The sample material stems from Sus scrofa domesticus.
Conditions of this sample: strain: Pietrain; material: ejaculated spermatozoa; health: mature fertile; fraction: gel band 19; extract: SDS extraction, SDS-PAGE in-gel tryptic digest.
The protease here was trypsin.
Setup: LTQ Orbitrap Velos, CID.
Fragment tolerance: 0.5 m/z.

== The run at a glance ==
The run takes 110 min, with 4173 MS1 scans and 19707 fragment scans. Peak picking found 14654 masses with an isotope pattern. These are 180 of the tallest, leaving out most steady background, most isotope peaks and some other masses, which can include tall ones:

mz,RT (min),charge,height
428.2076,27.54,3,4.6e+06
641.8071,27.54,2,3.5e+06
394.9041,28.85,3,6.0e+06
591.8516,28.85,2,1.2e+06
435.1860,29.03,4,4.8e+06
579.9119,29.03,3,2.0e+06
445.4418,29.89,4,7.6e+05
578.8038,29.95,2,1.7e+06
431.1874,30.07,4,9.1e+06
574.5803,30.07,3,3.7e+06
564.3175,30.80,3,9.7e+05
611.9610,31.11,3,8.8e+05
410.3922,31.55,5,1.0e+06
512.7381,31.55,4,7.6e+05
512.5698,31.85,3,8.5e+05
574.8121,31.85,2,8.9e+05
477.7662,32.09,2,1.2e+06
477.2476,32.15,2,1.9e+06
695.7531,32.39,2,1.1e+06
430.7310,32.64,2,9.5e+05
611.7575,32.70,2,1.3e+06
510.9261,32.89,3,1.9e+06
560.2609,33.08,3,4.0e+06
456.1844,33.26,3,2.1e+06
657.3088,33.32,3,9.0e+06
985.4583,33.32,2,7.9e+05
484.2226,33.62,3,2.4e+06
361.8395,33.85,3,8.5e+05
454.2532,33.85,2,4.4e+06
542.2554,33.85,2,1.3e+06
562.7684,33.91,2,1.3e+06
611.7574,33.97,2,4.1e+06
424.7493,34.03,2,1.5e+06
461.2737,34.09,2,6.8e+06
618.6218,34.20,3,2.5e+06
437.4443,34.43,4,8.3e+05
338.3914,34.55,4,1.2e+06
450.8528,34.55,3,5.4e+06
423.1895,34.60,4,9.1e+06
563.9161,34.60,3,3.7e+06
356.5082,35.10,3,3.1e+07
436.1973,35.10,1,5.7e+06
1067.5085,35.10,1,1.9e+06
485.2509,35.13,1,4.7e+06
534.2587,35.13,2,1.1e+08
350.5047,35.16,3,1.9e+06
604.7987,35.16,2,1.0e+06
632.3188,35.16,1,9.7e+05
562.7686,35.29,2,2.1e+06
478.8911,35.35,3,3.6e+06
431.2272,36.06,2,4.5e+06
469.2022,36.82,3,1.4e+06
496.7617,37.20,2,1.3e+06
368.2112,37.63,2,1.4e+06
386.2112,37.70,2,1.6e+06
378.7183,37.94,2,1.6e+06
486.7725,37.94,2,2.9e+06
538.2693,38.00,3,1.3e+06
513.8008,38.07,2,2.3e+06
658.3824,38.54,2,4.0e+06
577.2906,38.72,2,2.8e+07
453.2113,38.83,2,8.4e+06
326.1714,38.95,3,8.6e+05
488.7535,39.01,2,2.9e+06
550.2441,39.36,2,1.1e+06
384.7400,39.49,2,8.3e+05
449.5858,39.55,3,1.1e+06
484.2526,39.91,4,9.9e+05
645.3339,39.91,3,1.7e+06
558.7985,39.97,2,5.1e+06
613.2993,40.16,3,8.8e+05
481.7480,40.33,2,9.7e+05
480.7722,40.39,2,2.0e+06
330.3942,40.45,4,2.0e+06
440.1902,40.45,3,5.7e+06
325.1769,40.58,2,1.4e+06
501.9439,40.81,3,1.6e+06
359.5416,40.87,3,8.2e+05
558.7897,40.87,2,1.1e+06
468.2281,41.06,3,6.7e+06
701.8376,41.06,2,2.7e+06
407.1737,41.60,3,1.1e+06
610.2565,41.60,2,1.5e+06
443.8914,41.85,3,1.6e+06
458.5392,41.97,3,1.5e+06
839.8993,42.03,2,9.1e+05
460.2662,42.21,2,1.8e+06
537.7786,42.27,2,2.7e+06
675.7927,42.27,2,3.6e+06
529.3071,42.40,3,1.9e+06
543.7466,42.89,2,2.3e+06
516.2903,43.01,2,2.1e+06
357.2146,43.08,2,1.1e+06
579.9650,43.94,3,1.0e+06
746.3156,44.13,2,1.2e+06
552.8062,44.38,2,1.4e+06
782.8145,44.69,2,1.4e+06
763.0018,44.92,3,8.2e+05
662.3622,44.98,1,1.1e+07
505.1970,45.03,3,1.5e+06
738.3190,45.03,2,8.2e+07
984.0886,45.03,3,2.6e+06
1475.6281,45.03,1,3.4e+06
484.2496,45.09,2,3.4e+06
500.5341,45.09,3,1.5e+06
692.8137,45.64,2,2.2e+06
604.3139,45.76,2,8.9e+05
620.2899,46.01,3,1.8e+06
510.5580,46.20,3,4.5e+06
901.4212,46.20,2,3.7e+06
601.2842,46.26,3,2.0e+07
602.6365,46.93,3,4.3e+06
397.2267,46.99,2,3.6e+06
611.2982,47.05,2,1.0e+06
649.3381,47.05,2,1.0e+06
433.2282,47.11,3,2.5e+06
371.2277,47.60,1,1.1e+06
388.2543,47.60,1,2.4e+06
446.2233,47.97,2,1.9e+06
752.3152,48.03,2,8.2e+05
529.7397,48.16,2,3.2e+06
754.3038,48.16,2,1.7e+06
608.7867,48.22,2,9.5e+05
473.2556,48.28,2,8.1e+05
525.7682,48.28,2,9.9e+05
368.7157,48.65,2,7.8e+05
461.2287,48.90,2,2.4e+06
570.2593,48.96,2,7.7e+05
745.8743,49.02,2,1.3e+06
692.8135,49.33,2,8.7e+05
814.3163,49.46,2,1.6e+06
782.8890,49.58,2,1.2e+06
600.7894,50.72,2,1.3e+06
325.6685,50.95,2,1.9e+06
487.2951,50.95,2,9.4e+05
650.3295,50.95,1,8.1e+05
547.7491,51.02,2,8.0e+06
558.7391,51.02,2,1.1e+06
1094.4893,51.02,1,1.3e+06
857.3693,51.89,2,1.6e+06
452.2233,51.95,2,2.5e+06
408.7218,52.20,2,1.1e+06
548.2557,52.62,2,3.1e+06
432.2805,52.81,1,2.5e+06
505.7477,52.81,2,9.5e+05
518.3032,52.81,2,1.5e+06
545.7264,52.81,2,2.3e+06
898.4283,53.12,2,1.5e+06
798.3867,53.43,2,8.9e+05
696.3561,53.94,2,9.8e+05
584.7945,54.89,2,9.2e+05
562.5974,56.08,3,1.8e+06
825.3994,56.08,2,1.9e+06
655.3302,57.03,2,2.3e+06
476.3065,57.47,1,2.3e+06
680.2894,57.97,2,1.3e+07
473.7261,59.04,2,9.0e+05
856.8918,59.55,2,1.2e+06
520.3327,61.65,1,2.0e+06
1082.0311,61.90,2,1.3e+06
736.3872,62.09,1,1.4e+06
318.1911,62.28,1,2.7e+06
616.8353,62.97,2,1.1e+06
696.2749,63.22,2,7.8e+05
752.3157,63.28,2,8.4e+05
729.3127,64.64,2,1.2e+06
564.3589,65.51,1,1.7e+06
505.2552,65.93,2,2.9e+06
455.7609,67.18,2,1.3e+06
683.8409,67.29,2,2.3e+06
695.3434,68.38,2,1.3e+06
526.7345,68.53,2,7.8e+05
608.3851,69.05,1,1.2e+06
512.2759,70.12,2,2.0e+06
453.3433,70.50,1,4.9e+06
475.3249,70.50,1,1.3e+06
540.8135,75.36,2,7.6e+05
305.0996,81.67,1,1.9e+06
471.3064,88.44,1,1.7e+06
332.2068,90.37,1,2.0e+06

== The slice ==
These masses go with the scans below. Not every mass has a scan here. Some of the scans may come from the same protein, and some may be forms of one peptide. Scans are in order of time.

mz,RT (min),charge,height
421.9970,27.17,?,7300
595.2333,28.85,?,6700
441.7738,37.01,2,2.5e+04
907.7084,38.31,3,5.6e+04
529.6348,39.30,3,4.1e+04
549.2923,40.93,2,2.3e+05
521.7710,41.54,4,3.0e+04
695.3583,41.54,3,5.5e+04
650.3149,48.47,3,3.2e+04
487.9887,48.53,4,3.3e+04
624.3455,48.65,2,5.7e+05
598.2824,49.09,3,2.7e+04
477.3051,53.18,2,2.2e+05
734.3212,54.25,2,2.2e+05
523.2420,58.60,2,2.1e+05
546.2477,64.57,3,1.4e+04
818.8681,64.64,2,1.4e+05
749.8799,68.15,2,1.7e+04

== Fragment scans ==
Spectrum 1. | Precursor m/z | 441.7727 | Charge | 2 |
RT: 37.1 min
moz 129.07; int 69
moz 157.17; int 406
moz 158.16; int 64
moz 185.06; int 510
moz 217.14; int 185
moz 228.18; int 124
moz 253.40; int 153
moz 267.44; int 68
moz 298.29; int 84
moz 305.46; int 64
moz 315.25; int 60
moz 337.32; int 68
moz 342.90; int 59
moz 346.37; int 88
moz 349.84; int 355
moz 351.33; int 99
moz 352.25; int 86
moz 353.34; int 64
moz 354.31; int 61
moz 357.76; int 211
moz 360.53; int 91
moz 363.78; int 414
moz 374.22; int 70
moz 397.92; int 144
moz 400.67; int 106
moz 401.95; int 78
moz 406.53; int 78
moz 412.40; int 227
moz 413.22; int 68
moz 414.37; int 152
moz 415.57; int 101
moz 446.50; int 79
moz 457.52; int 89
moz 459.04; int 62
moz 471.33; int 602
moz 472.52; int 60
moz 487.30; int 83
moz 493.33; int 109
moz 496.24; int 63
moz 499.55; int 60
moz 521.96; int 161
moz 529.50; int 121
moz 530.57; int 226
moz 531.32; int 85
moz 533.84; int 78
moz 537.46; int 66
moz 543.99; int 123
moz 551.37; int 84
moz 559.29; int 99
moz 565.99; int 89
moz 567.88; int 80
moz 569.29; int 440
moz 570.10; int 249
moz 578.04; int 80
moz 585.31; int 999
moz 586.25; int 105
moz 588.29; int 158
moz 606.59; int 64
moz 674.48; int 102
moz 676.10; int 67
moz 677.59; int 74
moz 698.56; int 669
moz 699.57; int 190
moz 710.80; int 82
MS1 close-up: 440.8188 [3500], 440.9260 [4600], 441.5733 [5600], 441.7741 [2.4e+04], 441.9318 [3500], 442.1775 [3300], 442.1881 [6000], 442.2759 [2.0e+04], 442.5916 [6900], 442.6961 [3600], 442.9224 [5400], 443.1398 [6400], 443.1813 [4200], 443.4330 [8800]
Peptide: ALLNPNLK
Assignment confidence: very high
Other candidates: none in contention
Peak assignments:
585.31 → y5
698.56 → y6
471.33 → y4
185.06 → b2
157.17 → a2
349.84 → y6^2
412.40 → b4
699.57 → y6 13C
586.25 → y5 13C
298.29 → b3
406.53 → y7^2
374.22 → y3
129.07 → y1-H2O
413.22 → b4 13C
472.52 → y4 13C

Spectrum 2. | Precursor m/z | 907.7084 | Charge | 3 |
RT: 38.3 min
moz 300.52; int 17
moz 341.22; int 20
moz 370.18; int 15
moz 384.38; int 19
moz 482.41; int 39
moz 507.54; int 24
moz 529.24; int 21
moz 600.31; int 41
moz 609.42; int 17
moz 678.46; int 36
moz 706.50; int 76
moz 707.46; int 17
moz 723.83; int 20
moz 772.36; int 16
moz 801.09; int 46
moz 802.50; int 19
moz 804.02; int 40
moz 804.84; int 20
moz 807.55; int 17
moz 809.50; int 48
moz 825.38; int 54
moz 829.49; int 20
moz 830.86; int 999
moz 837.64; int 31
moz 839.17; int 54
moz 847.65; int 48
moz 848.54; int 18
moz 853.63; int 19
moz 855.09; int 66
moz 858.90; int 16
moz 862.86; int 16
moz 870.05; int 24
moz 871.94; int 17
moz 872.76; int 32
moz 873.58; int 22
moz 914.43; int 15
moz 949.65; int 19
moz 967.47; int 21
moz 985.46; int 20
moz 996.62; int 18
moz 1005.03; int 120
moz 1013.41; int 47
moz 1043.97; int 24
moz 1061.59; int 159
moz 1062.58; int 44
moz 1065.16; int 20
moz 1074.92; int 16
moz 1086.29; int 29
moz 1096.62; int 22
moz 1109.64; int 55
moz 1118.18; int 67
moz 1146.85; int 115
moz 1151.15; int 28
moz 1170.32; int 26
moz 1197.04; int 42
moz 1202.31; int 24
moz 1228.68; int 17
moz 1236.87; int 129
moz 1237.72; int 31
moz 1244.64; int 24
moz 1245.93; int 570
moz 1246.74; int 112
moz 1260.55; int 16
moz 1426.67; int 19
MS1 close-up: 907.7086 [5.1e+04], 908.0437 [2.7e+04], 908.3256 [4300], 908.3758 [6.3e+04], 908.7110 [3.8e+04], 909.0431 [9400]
Peptide: AC(+57.02)PTGLLC(+57.02)C(+57.02)SASC(+57.02)GNVC(+57.02)M(+15.99)PPKGHGN
Assignment confidence: high
Other candidates: none in contention
Peak assignments:
830.86 → y23^3
1245.93 → y23^2
1061.59 → y19^2
1236.87 → y23-H2O^2 or y23-NH3^2
1005.03 → y18^2
1146.85 → y21^2
706.50 → y7
1118.18 → y20^2
855.09 → b16^2
1013.41 → y9
1197.04 → y22^2
600.31 → b6
1096.62 → b20-H2O^2
707.46 → y7 13C

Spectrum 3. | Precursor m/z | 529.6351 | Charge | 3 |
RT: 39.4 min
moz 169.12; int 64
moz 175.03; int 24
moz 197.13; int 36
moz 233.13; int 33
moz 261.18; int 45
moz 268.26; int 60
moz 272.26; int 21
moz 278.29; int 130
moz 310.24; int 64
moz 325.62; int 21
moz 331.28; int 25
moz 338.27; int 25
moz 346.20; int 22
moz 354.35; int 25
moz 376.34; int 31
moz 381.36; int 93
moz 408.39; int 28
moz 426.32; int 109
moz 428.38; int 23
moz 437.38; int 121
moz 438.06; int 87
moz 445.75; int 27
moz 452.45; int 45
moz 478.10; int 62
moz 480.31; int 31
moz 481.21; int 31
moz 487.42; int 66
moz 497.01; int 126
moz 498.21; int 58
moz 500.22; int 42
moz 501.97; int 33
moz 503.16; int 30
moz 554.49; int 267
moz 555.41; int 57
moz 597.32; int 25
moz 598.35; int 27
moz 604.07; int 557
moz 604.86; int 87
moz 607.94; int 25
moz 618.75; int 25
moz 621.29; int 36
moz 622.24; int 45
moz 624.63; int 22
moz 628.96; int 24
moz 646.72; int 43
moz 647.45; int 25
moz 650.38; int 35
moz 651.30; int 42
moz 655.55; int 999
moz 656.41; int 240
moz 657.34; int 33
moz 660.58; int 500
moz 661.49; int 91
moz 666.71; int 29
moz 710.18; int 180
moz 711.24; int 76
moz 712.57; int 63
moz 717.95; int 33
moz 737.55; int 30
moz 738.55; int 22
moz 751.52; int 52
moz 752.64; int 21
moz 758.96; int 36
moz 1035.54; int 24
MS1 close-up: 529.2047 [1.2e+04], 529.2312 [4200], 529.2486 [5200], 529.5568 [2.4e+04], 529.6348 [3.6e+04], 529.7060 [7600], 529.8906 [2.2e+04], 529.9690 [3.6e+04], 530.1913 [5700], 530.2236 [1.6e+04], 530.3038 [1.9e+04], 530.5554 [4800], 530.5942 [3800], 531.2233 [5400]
Peptide: APVLVN(+0.98)AAVTYSKPR
Assignment confidence: high
Other candidates: none in contention
Peak assignments:
604.07 → y11^2
660.58 → y12^2
554.49 → y10^2
710.18 → y13^2
278.29 → y7-H2O^3
497.01 → y9^2
381.36 → b4
487.42 → y4
169.12 → b2
268.26 → b3
751.52 → y6
650.38 → y5
376.34 → y6^2
737.55 → b8
272.26 → y2
752.64 → y6 13C

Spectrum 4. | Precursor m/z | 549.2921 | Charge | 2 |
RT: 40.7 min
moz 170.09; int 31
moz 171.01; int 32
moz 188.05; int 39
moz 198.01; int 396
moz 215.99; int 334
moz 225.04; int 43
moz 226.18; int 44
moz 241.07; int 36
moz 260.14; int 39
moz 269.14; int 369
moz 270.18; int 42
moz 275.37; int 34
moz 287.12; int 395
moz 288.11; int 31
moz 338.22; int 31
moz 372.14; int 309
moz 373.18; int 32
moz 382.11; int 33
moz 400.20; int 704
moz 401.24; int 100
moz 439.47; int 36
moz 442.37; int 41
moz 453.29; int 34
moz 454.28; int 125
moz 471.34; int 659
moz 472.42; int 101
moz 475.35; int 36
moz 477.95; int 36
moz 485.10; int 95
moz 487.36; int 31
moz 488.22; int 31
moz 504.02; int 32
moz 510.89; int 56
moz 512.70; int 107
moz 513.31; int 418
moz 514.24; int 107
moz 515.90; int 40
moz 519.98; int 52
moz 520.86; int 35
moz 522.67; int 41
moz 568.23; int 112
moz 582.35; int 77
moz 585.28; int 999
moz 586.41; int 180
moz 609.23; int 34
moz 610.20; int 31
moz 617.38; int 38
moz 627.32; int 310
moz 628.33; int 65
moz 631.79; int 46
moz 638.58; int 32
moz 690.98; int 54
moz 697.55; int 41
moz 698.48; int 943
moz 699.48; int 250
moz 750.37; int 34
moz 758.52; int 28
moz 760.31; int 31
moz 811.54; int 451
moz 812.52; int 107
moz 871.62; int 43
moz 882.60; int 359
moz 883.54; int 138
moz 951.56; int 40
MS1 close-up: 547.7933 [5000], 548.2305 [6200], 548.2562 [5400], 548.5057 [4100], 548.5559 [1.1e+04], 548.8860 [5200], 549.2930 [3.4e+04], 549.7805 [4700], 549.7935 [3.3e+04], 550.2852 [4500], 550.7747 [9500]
Peptide: AGSASPARPQR
Assignment confidence: high
Other candidates: none in contention
Peak assignments:
698.48 → b8
400.20 → y3
471.34 → b6
811.54 → y7
198.01 → b3-H2O
287.12 → b4
269.14 → b4-H2O
882.60 → y8
215.99 → b3
627.32 → y5
699.48 → b8 13C
883.54 → y8 13C
812.52 → y7 13C
472.42 → b6 13C
401.24 → y3 13C
485.10 → y9^2
628.33 → y5 13C
951.56 → y9-H2O
188.05 → a3
453.29 → b6-H2O

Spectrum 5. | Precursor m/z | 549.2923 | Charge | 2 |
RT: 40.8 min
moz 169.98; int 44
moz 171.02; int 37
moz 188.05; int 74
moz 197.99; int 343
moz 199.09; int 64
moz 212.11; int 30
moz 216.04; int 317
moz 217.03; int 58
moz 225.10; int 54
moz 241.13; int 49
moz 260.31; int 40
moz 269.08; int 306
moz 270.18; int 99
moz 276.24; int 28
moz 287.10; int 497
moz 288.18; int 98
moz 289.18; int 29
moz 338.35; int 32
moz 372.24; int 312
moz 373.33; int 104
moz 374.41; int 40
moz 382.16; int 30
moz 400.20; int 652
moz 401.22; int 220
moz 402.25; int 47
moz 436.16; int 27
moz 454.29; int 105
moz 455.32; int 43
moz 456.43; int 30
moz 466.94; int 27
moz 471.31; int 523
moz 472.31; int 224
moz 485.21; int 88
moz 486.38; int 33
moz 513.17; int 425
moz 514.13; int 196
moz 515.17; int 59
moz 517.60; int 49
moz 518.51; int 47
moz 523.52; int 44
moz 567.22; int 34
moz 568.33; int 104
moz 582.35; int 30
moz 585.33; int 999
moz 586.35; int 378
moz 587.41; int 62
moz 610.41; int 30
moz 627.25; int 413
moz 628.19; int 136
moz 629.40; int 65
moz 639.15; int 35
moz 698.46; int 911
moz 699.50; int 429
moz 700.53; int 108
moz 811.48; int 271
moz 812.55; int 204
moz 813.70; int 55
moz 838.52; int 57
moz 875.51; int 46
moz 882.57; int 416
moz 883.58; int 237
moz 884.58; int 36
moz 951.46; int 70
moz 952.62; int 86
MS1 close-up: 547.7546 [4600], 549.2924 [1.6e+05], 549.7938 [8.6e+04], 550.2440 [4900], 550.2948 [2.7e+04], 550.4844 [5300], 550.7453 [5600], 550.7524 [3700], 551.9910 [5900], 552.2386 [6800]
Same precursor as scan 4 and at about the same time. Recurring here: that scan's b4, b6, b8, y3, y5, y7, y8 and y9^2.
Peptide: AGSASPARPQR
Assignment confidence: very high
Other candidates: none in contention
Peak assignments:
698.46 → b8
400.20 → y3
471.31 → b6
287.10 → b4
699.50 → b8 13C
882.57 → y8
627.25 → y5
197.99 → b3-H2O
216.04 → b3
269.08 → b4-H2O
811.48 → y7
883.58 → y8 13C
472.31 → b6 13C
401.22 → y3 13C
628.19 → y5 13C
485.21 → y9^2
952.62 → y9-NH3
188.05 → a3
951.46 → y9-H2O
610.41 → y5-NH3
382.16 → y3-H2O

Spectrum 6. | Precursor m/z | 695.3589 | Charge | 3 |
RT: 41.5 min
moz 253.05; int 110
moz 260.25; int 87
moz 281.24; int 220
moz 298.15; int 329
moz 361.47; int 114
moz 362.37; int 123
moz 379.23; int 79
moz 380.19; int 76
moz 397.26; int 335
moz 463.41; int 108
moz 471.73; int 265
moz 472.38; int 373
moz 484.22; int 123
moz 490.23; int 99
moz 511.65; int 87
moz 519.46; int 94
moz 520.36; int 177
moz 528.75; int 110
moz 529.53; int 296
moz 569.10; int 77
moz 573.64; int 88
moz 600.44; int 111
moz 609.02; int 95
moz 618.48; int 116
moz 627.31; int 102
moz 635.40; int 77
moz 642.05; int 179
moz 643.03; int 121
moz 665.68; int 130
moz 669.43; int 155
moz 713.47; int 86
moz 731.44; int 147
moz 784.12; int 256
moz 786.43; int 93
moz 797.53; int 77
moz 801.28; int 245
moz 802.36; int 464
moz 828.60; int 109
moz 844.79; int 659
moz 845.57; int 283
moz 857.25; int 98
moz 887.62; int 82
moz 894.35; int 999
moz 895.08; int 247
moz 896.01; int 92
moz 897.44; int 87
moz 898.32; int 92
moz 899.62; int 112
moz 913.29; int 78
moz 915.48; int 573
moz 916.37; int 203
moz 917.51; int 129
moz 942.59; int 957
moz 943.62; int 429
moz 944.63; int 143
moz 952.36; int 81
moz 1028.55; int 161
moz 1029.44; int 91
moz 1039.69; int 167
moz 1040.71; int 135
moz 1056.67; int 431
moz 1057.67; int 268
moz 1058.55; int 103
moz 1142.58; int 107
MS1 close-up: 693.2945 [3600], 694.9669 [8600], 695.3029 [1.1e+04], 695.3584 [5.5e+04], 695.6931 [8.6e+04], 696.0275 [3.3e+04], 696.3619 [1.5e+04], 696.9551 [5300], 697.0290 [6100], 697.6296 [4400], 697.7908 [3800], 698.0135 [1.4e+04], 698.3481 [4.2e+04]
Peptide: C(+57.02)HVSC(+57.02)SALLNPNLKETIK
Assignment confidence: very high
Other candidates: none in contention
Peak assignments:
894.35 → y16^2
942.59 → y8
844.79 → y15^2
915.48 → b8
802.36 → b7
1056.67 → y9
943.62 → y8 13C
397.26 → b3
298.15 → b2
845.57 → y7
1057.67 → y9 13C
801.28 → y14^2
916.37 → b8 13C
642.05 → y11^2
1028.55 → b9
731.44 → y6
484.22 → b4
618.48 → y5
600.44 → y5-H2O
1142.58 → b10
490.23 → y4
1029.44 → b9 13C
260.25 → y2
897.44 → b8-H2O
713.47 → y6-H2O
379.23 → b3-H2O
913.29 → b16^2

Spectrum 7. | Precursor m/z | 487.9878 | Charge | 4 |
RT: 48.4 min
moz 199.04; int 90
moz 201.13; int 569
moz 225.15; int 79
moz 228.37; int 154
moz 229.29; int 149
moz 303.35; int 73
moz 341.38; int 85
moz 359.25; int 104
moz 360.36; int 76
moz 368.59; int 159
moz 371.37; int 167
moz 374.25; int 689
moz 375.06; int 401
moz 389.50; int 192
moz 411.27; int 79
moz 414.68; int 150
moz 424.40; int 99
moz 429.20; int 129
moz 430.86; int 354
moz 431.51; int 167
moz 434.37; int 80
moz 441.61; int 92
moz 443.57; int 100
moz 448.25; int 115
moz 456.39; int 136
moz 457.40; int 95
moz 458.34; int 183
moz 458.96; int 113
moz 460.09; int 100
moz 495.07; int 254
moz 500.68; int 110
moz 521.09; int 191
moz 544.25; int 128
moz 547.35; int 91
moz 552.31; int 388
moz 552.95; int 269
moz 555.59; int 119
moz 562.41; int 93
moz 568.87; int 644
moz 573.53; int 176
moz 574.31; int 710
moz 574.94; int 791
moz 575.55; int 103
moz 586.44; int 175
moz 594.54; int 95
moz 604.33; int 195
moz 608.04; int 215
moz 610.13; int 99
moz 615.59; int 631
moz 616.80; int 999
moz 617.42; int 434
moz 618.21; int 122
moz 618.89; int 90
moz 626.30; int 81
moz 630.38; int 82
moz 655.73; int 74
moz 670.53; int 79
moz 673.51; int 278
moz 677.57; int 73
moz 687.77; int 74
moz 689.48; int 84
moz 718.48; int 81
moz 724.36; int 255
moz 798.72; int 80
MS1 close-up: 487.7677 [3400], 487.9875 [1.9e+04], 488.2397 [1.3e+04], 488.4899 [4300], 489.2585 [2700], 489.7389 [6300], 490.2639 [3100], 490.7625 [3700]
Peptide: DLC(+57.02)NTLEDQLGAC(+57.02)KRR
Assignment confidence: very high
Other candidates: none in contention
Peak assignments:
616.80 → y10^2
574.31 → y14^3
374.25 → y6^2
201.13 → a2
552.31 → y9^2
430.86 → y7^2
673.51 → y11^2
495.07 → y8^2
604.33 → b5
630.38 → b11^2

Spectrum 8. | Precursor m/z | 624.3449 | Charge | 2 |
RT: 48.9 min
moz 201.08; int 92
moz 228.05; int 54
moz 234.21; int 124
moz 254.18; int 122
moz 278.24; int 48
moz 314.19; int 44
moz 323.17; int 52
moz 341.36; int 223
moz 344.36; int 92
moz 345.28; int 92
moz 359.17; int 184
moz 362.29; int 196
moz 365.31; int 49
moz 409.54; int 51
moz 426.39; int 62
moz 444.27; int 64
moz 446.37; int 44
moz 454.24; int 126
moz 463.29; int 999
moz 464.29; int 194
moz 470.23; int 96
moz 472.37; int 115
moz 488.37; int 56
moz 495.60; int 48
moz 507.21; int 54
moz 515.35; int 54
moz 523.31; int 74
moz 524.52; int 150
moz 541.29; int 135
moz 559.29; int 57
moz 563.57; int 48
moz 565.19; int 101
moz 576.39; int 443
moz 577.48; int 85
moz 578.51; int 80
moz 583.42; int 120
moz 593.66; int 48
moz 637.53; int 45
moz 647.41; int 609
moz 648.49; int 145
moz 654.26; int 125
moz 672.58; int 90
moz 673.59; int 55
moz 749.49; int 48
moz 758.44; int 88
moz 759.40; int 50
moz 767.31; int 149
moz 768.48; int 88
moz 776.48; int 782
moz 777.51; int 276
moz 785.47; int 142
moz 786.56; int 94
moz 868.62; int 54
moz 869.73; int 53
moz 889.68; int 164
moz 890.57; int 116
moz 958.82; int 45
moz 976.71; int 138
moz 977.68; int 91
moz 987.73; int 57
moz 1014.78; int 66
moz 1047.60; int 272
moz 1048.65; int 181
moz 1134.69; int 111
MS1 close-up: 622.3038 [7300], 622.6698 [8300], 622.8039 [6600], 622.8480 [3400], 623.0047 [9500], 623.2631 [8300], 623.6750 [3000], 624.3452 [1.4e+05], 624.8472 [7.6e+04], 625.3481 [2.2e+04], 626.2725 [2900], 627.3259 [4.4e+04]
Peptide: ISASLEALTQSK
Assignment confidence: very high
Other candidates: none in contention
Peak assignments:
463.29 → y4
776.48 → y7
647.41 → y6
576.39 → y5
777.51 → y7 13C
1047.60 → y10
341.36 → b4-H2O
362.29 → y3
464.29 → y4 13C
359.17 → b4
1048.65 → y10 13C
889.68 → y8
524.52 → y10^2
648.49 → y6 13C
785.47 → b8
976.71 → y9
454.24 → b5-H2O
234.21 → y2
254.18 → b3-H2O
583.42 → b6-H2O
890.57 → y8 13C
472.37 → b5
1134.69 → y11
786.56 → b8 13C
345.28 → y3-NH3
201.08 → b2
977.68 → y9 13C
758.44 → y7-H2O
577.48 → y5 13C
444.27 → a5
515.35 → y10-H2O^2
868.62 → b9-H2O
446.37 → y4-NH3

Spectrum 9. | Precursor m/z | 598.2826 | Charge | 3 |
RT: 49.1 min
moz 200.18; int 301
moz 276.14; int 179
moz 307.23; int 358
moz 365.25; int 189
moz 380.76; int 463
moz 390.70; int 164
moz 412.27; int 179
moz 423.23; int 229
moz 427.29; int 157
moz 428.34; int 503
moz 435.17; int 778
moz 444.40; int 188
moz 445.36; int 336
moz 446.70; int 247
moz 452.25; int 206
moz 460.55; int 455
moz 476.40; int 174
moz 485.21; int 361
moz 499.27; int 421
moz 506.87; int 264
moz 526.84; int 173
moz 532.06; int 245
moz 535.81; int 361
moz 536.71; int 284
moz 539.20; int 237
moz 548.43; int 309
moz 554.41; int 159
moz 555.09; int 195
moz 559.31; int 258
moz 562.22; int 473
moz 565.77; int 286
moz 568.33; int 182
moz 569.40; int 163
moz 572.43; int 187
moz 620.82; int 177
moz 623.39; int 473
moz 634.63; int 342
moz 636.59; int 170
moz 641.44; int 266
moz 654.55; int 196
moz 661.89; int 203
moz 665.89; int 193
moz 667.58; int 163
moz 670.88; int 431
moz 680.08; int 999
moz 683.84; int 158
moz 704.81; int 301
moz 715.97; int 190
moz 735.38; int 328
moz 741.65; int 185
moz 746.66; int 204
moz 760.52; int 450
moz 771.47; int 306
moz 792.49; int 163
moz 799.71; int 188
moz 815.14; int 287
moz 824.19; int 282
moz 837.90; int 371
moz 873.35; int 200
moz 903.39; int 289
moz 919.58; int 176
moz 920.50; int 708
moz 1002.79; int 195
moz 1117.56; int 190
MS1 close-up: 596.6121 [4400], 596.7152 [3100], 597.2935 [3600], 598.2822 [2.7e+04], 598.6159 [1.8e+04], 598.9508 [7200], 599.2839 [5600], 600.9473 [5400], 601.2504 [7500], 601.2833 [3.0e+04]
Peptide: RDLC(+57.02)NTLEDQLGAC(+57.02)K
Assignment confidence: very high
Other candidates: none in contention
Peak assignments:
680.08 → b11^2
435.17 → y4
920.50 → y8
623.39 → b10^2
380.76 → b6^2
460.55 → y8^2
760.52 → b6
307.23 → y2
548.43 → y5
704.81 → y12^2
815.14 → b14-H2O^2
824.19 → b14^2
641.44 → b5-H2O
873.35 → b7
1117.56 → b9

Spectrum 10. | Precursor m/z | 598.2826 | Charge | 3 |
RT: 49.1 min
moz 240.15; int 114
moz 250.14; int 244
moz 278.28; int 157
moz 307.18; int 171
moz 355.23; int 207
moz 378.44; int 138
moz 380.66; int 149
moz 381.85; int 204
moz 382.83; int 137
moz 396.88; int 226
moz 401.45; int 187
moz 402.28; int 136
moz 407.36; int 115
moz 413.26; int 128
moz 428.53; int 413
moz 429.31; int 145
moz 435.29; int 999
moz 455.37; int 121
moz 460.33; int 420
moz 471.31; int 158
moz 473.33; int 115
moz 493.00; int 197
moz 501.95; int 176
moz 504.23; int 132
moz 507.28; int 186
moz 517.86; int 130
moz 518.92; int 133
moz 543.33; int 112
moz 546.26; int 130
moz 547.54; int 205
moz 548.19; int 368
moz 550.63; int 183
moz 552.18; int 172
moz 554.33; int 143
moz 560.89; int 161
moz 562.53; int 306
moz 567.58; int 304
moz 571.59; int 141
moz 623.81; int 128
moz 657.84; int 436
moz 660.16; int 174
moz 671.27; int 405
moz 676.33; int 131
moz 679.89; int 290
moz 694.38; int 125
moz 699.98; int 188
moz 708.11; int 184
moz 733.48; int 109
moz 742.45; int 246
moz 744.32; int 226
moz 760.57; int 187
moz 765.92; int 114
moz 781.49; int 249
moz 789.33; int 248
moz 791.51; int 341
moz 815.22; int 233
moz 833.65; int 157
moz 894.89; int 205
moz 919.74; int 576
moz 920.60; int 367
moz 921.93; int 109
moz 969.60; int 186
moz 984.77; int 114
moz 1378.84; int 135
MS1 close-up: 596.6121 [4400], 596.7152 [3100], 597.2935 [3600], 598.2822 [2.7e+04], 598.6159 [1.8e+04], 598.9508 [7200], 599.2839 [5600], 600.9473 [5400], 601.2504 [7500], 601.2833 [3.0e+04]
Same precursor as scan 9 and at about the same time. Recurring here: that scan's b6, b11^2, y2, y4 and y5.
Peptide: RDLC(+57.02)NTLEDQLGAC(+57.02)K
Assignment confidence: very high
Other candidates: none in contention
Peak assignments:
435.29 → y4
428.53 → b7-H2O^2
548.19 → y5
791.51 → y7
567.58 → y10^2
679.89 → b11^2
742.45 → b6-H2O
744.32 → b13^2
493.00 → b8-H2O^2
760.57 → b6
501.95 → b8^2
307.18 → y2
378.44 → y3
676.33 → y6

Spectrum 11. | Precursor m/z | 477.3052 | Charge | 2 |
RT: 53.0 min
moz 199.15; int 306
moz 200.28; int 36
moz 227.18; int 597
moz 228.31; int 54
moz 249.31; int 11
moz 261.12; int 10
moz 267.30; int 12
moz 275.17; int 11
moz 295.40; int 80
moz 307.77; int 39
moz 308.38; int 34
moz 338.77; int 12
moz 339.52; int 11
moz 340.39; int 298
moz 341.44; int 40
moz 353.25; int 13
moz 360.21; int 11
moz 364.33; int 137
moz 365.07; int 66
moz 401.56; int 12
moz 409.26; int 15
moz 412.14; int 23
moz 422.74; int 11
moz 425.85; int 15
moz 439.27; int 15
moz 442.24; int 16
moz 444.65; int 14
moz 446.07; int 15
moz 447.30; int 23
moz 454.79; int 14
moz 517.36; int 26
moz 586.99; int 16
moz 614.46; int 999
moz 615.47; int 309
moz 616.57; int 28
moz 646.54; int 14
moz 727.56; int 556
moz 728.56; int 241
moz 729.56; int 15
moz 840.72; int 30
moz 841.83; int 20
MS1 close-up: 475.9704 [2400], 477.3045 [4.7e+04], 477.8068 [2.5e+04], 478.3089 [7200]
Peptide: IIIPEIQK
Assignment confidence: moderate
Other candidates: none in contention
Peak assignments:
614.46 → y5
227.18 → b2
727.56 → y6
615.47 → y5 13C
199.15 → a2
340.39 → b3
728.56 → y6 13C
364.33 → y6^2
307.77 → y5^2
840.72 → y7
517.36 → y4
841.83 → y7 13C

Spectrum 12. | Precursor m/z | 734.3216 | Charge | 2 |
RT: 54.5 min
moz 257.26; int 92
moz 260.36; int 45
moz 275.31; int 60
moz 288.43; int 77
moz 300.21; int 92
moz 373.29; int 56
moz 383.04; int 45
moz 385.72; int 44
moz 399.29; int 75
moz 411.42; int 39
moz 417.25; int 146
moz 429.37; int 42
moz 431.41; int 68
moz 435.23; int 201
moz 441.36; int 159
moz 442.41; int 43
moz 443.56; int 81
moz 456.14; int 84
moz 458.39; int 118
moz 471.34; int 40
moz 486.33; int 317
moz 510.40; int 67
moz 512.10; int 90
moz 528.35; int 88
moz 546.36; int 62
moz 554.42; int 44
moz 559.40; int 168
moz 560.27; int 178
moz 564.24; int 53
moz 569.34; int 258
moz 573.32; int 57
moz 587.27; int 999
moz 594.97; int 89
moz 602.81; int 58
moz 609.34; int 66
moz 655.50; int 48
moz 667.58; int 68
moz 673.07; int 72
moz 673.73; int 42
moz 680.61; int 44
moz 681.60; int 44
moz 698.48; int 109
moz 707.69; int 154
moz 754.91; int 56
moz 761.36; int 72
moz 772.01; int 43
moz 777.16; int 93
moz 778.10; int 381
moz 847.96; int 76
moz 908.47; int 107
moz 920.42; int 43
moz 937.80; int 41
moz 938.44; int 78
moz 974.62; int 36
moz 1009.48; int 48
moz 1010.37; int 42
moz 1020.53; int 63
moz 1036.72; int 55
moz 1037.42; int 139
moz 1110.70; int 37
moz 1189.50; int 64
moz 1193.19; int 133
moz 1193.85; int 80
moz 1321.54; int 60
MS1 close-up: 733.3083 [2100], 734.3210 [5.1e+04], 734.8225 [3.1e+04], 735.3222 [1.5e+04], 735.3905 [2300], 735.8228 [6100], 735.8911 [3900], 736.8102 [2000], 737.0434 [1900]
Peptide: QC(+57.02)VAAC(+57.02)AFEGVQQ
Assignment confidence: very high
Other candidates: none in contention
Peak assignments:
778.10 → y7
560.27 → y5
441.36 → b4-H2O
1037.42 → b9
908.47 → b8
257.26 → y2-H2O
512.10 → b5-H2O
938.44 → y8
1020.53 → b9-NH3
275.31 → y2
442.41 → b4-H2O 13C
920.42 → y8-H2O

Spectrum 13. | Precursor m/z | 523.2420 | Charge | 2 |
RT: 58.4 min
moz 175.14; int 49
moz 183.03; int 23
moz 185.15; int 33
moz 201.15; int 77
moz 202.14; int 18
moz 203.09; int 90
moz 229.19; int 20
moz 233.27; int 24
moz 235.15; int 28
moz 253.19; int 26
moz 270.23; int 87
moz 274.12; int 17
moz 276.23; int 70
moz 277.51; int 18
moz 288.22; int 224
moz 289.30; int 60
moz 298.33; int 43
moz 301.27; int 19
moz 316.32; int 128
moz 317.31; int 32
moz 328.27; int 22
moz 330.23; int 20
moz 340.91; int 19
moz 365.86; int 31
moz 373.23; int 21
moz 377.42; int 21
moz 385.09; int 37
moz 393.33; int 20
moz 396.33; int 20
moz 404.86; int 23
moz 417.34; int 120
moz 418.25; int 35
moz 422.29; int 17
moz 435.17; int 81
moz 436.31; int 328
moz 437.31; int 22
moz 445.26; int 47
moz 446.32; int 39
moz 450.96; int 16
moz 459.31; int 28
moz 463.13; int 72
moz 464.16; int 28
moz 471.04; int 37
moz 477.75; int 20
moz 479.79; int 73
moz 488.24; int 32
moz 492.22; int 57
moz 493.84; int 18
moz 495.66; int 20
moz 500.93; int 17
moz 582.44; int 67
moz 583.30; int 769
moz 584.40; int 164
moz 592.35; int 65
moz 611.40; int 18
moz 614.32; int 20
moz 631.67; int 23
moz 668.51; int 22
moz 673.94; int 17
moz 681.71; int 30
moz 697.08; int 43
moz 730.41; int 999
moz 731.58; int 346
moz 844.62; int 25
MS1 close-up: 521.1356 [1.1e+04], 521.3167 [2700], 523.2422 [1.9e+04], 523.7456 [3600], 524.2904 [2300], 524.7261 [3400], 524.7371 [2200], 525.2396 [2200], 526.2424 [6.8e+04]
Peptide: WEFFSSSR
Assignment confidence: moderate
Other candidates: none in contention
Peak assignments:
730.41 → y6
583.30 → y5
731.58 → y6 13C
436.31 → y4
288.22 → a2
584.40 → y5 13C
316.32 → b2
435.17 → a3
463.13 → b3
592.35 → b4-H2O
175.14 → y1
445.26 → b3-H2O
464.16 → b3 13C
437.31 → y4 13C

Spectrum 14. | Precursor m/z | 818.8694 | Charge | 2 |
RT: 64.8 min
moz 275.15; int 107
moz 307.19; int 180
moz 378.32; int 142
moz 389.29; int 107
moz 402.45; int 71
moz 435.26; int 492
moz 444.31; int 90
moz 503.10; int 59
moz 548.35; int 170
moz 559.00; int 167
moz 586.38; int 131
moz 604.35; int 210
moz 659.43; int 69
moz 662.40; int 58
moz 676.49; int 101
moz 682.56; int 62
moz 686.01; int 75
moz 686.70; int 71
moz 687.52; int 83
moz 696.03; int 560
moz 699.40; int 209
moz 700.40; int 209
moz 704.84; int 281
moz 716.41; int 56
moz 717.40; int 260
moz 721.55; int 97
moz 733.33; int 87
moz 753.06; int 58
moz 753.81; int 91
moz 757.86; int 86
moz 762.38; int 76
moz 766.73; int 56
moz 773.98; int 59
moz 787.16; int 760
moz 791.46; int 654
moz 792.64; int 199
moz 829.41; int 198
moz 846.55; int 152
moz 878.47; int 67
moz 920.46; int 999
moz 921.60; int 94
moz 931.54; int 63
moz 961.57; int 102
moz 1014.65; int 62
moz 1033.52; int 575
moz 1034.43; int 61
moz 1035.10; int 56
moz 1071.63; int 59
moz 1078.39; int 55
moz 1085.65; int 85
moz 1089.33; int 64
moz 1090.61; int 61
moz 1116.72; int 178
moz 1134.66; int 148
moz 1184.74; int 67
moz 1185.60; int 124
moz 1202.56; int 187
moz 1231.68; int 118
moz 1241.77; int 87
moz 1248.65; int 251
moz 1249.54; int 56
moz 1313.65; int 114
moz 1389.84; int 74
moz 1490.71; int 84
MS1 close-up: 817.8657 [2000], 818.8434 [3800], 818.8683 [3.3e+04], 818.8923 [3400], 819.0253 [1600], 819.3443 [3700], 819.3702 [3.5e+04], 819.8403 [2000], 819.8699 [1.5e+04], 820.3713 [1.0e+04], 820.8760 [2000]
Relative to scan 9, the neutral mass is about 156.10 Da lighter. Recurring here: that scan's y2, y4, y5, y8 and y12^2. Shifted by that mass: scan 9's b6 to 604.35 (b5 here), b7 to 717.40 (b6 here), b9 to 961.57 (b8 here).
Peptide: DLC(+57.02)NTLEDQLGAC(+57.02)K
Assignment confidence: very high
Other candidates: none in contention
Peak assignments:
920.46 → y8
791.46 → y7
1033.52 → y9
696.03 → y12-H2O^2
435.26 → y4
704.84 → y12^2
717.40 → b6
1248.65 → y11
604.35 → b5
699.40 → b6-H2O
792.64 → y7 13C
829.41 → b7-NH3
1202.56 → b10
307.19 → y2
548.35 → y5
559.00 → y10-H2O^2
846.55 → b7
1134.66 → y10
378.32 → y3
586.38 → b5-H2O
1185.60 → b10-NH3
1231.68 → y11-NH3 or a11
1313.65 → b12-NH3
389.29 → b3
961.57 → b8
676.49 → y6
921.60 → y8 13C
1490.71 → b13
659.43 → y6-NH3
1034.43 → y9 13C
1071.63 → b9-H2O
1249.54 → y11 13C

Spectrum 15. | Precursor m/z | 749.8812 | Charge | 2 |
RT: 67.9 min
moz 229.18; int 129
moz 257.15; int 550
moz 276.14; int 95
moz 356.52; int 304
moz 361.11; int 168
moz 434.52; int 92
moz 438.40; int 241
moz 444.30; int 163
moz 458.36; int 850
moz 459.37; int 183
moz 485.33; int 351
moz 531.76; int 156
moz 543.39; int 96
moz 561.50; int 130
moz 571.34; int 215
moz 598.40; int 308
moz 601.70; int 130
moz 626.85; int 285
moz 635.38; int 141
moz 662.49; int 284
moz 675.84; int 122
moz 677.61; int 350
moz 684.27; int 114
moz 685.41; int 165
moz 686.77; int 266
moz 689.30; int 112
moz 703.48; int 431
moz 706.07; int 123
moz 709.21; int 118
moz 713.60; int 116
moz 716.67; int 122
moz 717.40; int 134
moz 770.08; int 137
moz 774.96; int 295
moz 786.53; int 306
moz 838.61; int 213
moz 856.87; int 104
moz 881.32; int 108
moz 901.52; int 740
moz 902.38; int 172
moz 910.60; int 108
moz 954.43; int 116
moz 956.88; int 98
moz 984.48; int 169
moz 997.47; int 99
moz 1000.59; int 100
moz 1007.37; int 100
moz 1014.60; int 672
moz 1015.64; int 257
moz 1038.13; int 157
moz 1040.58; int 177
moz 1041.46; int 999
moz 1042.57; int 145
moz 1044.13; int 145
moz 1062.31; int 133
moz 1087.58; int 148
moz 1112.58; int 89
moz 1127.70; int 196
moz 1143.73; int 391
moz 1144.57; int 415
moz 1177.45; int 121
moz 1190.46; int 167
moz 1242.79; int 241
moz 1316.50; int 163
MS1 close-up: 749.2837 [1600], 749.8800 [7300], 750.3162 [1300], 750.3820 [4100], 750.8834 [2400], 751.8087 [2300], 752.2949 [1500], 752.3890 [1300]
Peptide: EEQRRAQMPPTR
Assignment confidence: low
Other candidates: DLQQSIAREPSAPS, very low
The fragments do not clearly separate these candidates.
Peak assignments for the leading candidate:
685.41 → y11^2
543.39 → b4
276.14 → y2
1112.58 → y9

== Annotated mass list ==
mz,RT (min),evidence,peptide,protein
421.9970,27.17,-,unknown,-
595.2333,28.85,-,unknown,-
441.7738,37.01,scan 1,ALLNPNLK,LYZL4
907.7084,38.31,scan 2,AC(+57.02)PTGLLC(+57.02)C(+57.02)SASC(+57.02)GNVC(+57.02)M(+15.99)PPKGHGN,WFDC10AL
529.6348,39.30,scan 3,APVLVN(+0.98)AAVTYSKPR,ATP5MG
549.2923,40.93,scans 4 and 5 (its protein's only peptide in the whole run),AGSASPARPQR,HIVEP1 (rests on one peptide)
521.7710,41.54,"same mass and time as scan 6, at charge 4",C(+57.02)HVSC(+57.02)SALLNPNLKETIK,LYZL4
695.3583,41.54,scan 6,C(+57.02)HVSC(+57.02)SALLNPNLKETIK,LYZL4
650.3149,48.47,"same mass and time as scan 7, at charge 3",DLC(+57.02)NTLEDQLGAC(+57.02)KRR,Beta-defensin-like domain-containing protein (A0A4X1TQ13)
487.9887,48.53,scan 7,DLC(+57.02)NTLEDQLGAC(+57.02)KRR,Beta-defensin-like domain-containing protein (A0A4X1TQ13)
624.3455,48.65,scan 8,ISASLEALTQSK,WFDC10AL
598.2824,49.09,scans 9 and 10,RDLC(+57.02)NTLEDQLGAC(+57.02)K,Beta-defensin-like domain-containing protein (A0A4X1TQ13)
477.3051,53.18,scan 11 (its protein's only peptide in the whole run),IIIPEIQK (uncertain),"CSE1L, if the peptide is right (rests on one peptide)"
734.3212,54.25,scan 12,QC(+57.02)VAAC(+57.02)AFEGVQQ,LY6K
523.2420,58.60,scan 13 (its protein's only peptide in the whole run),WEFFSSSR (uncertain),"SETD4, if the peptide is right (rests on one peptide)"
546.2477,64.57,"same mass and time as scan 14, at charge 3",DLC(+57.02)NTLEDQLGAC(+57.02)K,Beta-defensin-like domain-containing protein (A0A4X1TQ13)
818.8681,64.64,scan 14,DLC(+57.02)NTLEDQLGAC(+57.02)K,Beta-defensin-like domain-containing protein (A0A4X1TQ13)
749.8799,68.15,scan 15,EEQRRAQMPPTR (only a guess),-

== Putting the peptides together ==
- Scans 1 and 6: 2 peptides of Lysozyme like 4 (LYZL4, A0A8D1GZ77). These scans cover residues 91-108 of its 145 residues.
- Scans 2 and 8: 2 peptides of WAP domain-containing protein (WFDC10AL, A0A8D0J2P9). These scans cover residues 27-38 and 64-88 of its 108 residues.
- Scans 7, 9, 10 and 14: 3 peptides of Beta-defensin-like domain-containing protein (A0A4X1TQ13). These scans cover residues 87-103 of its 134 residues.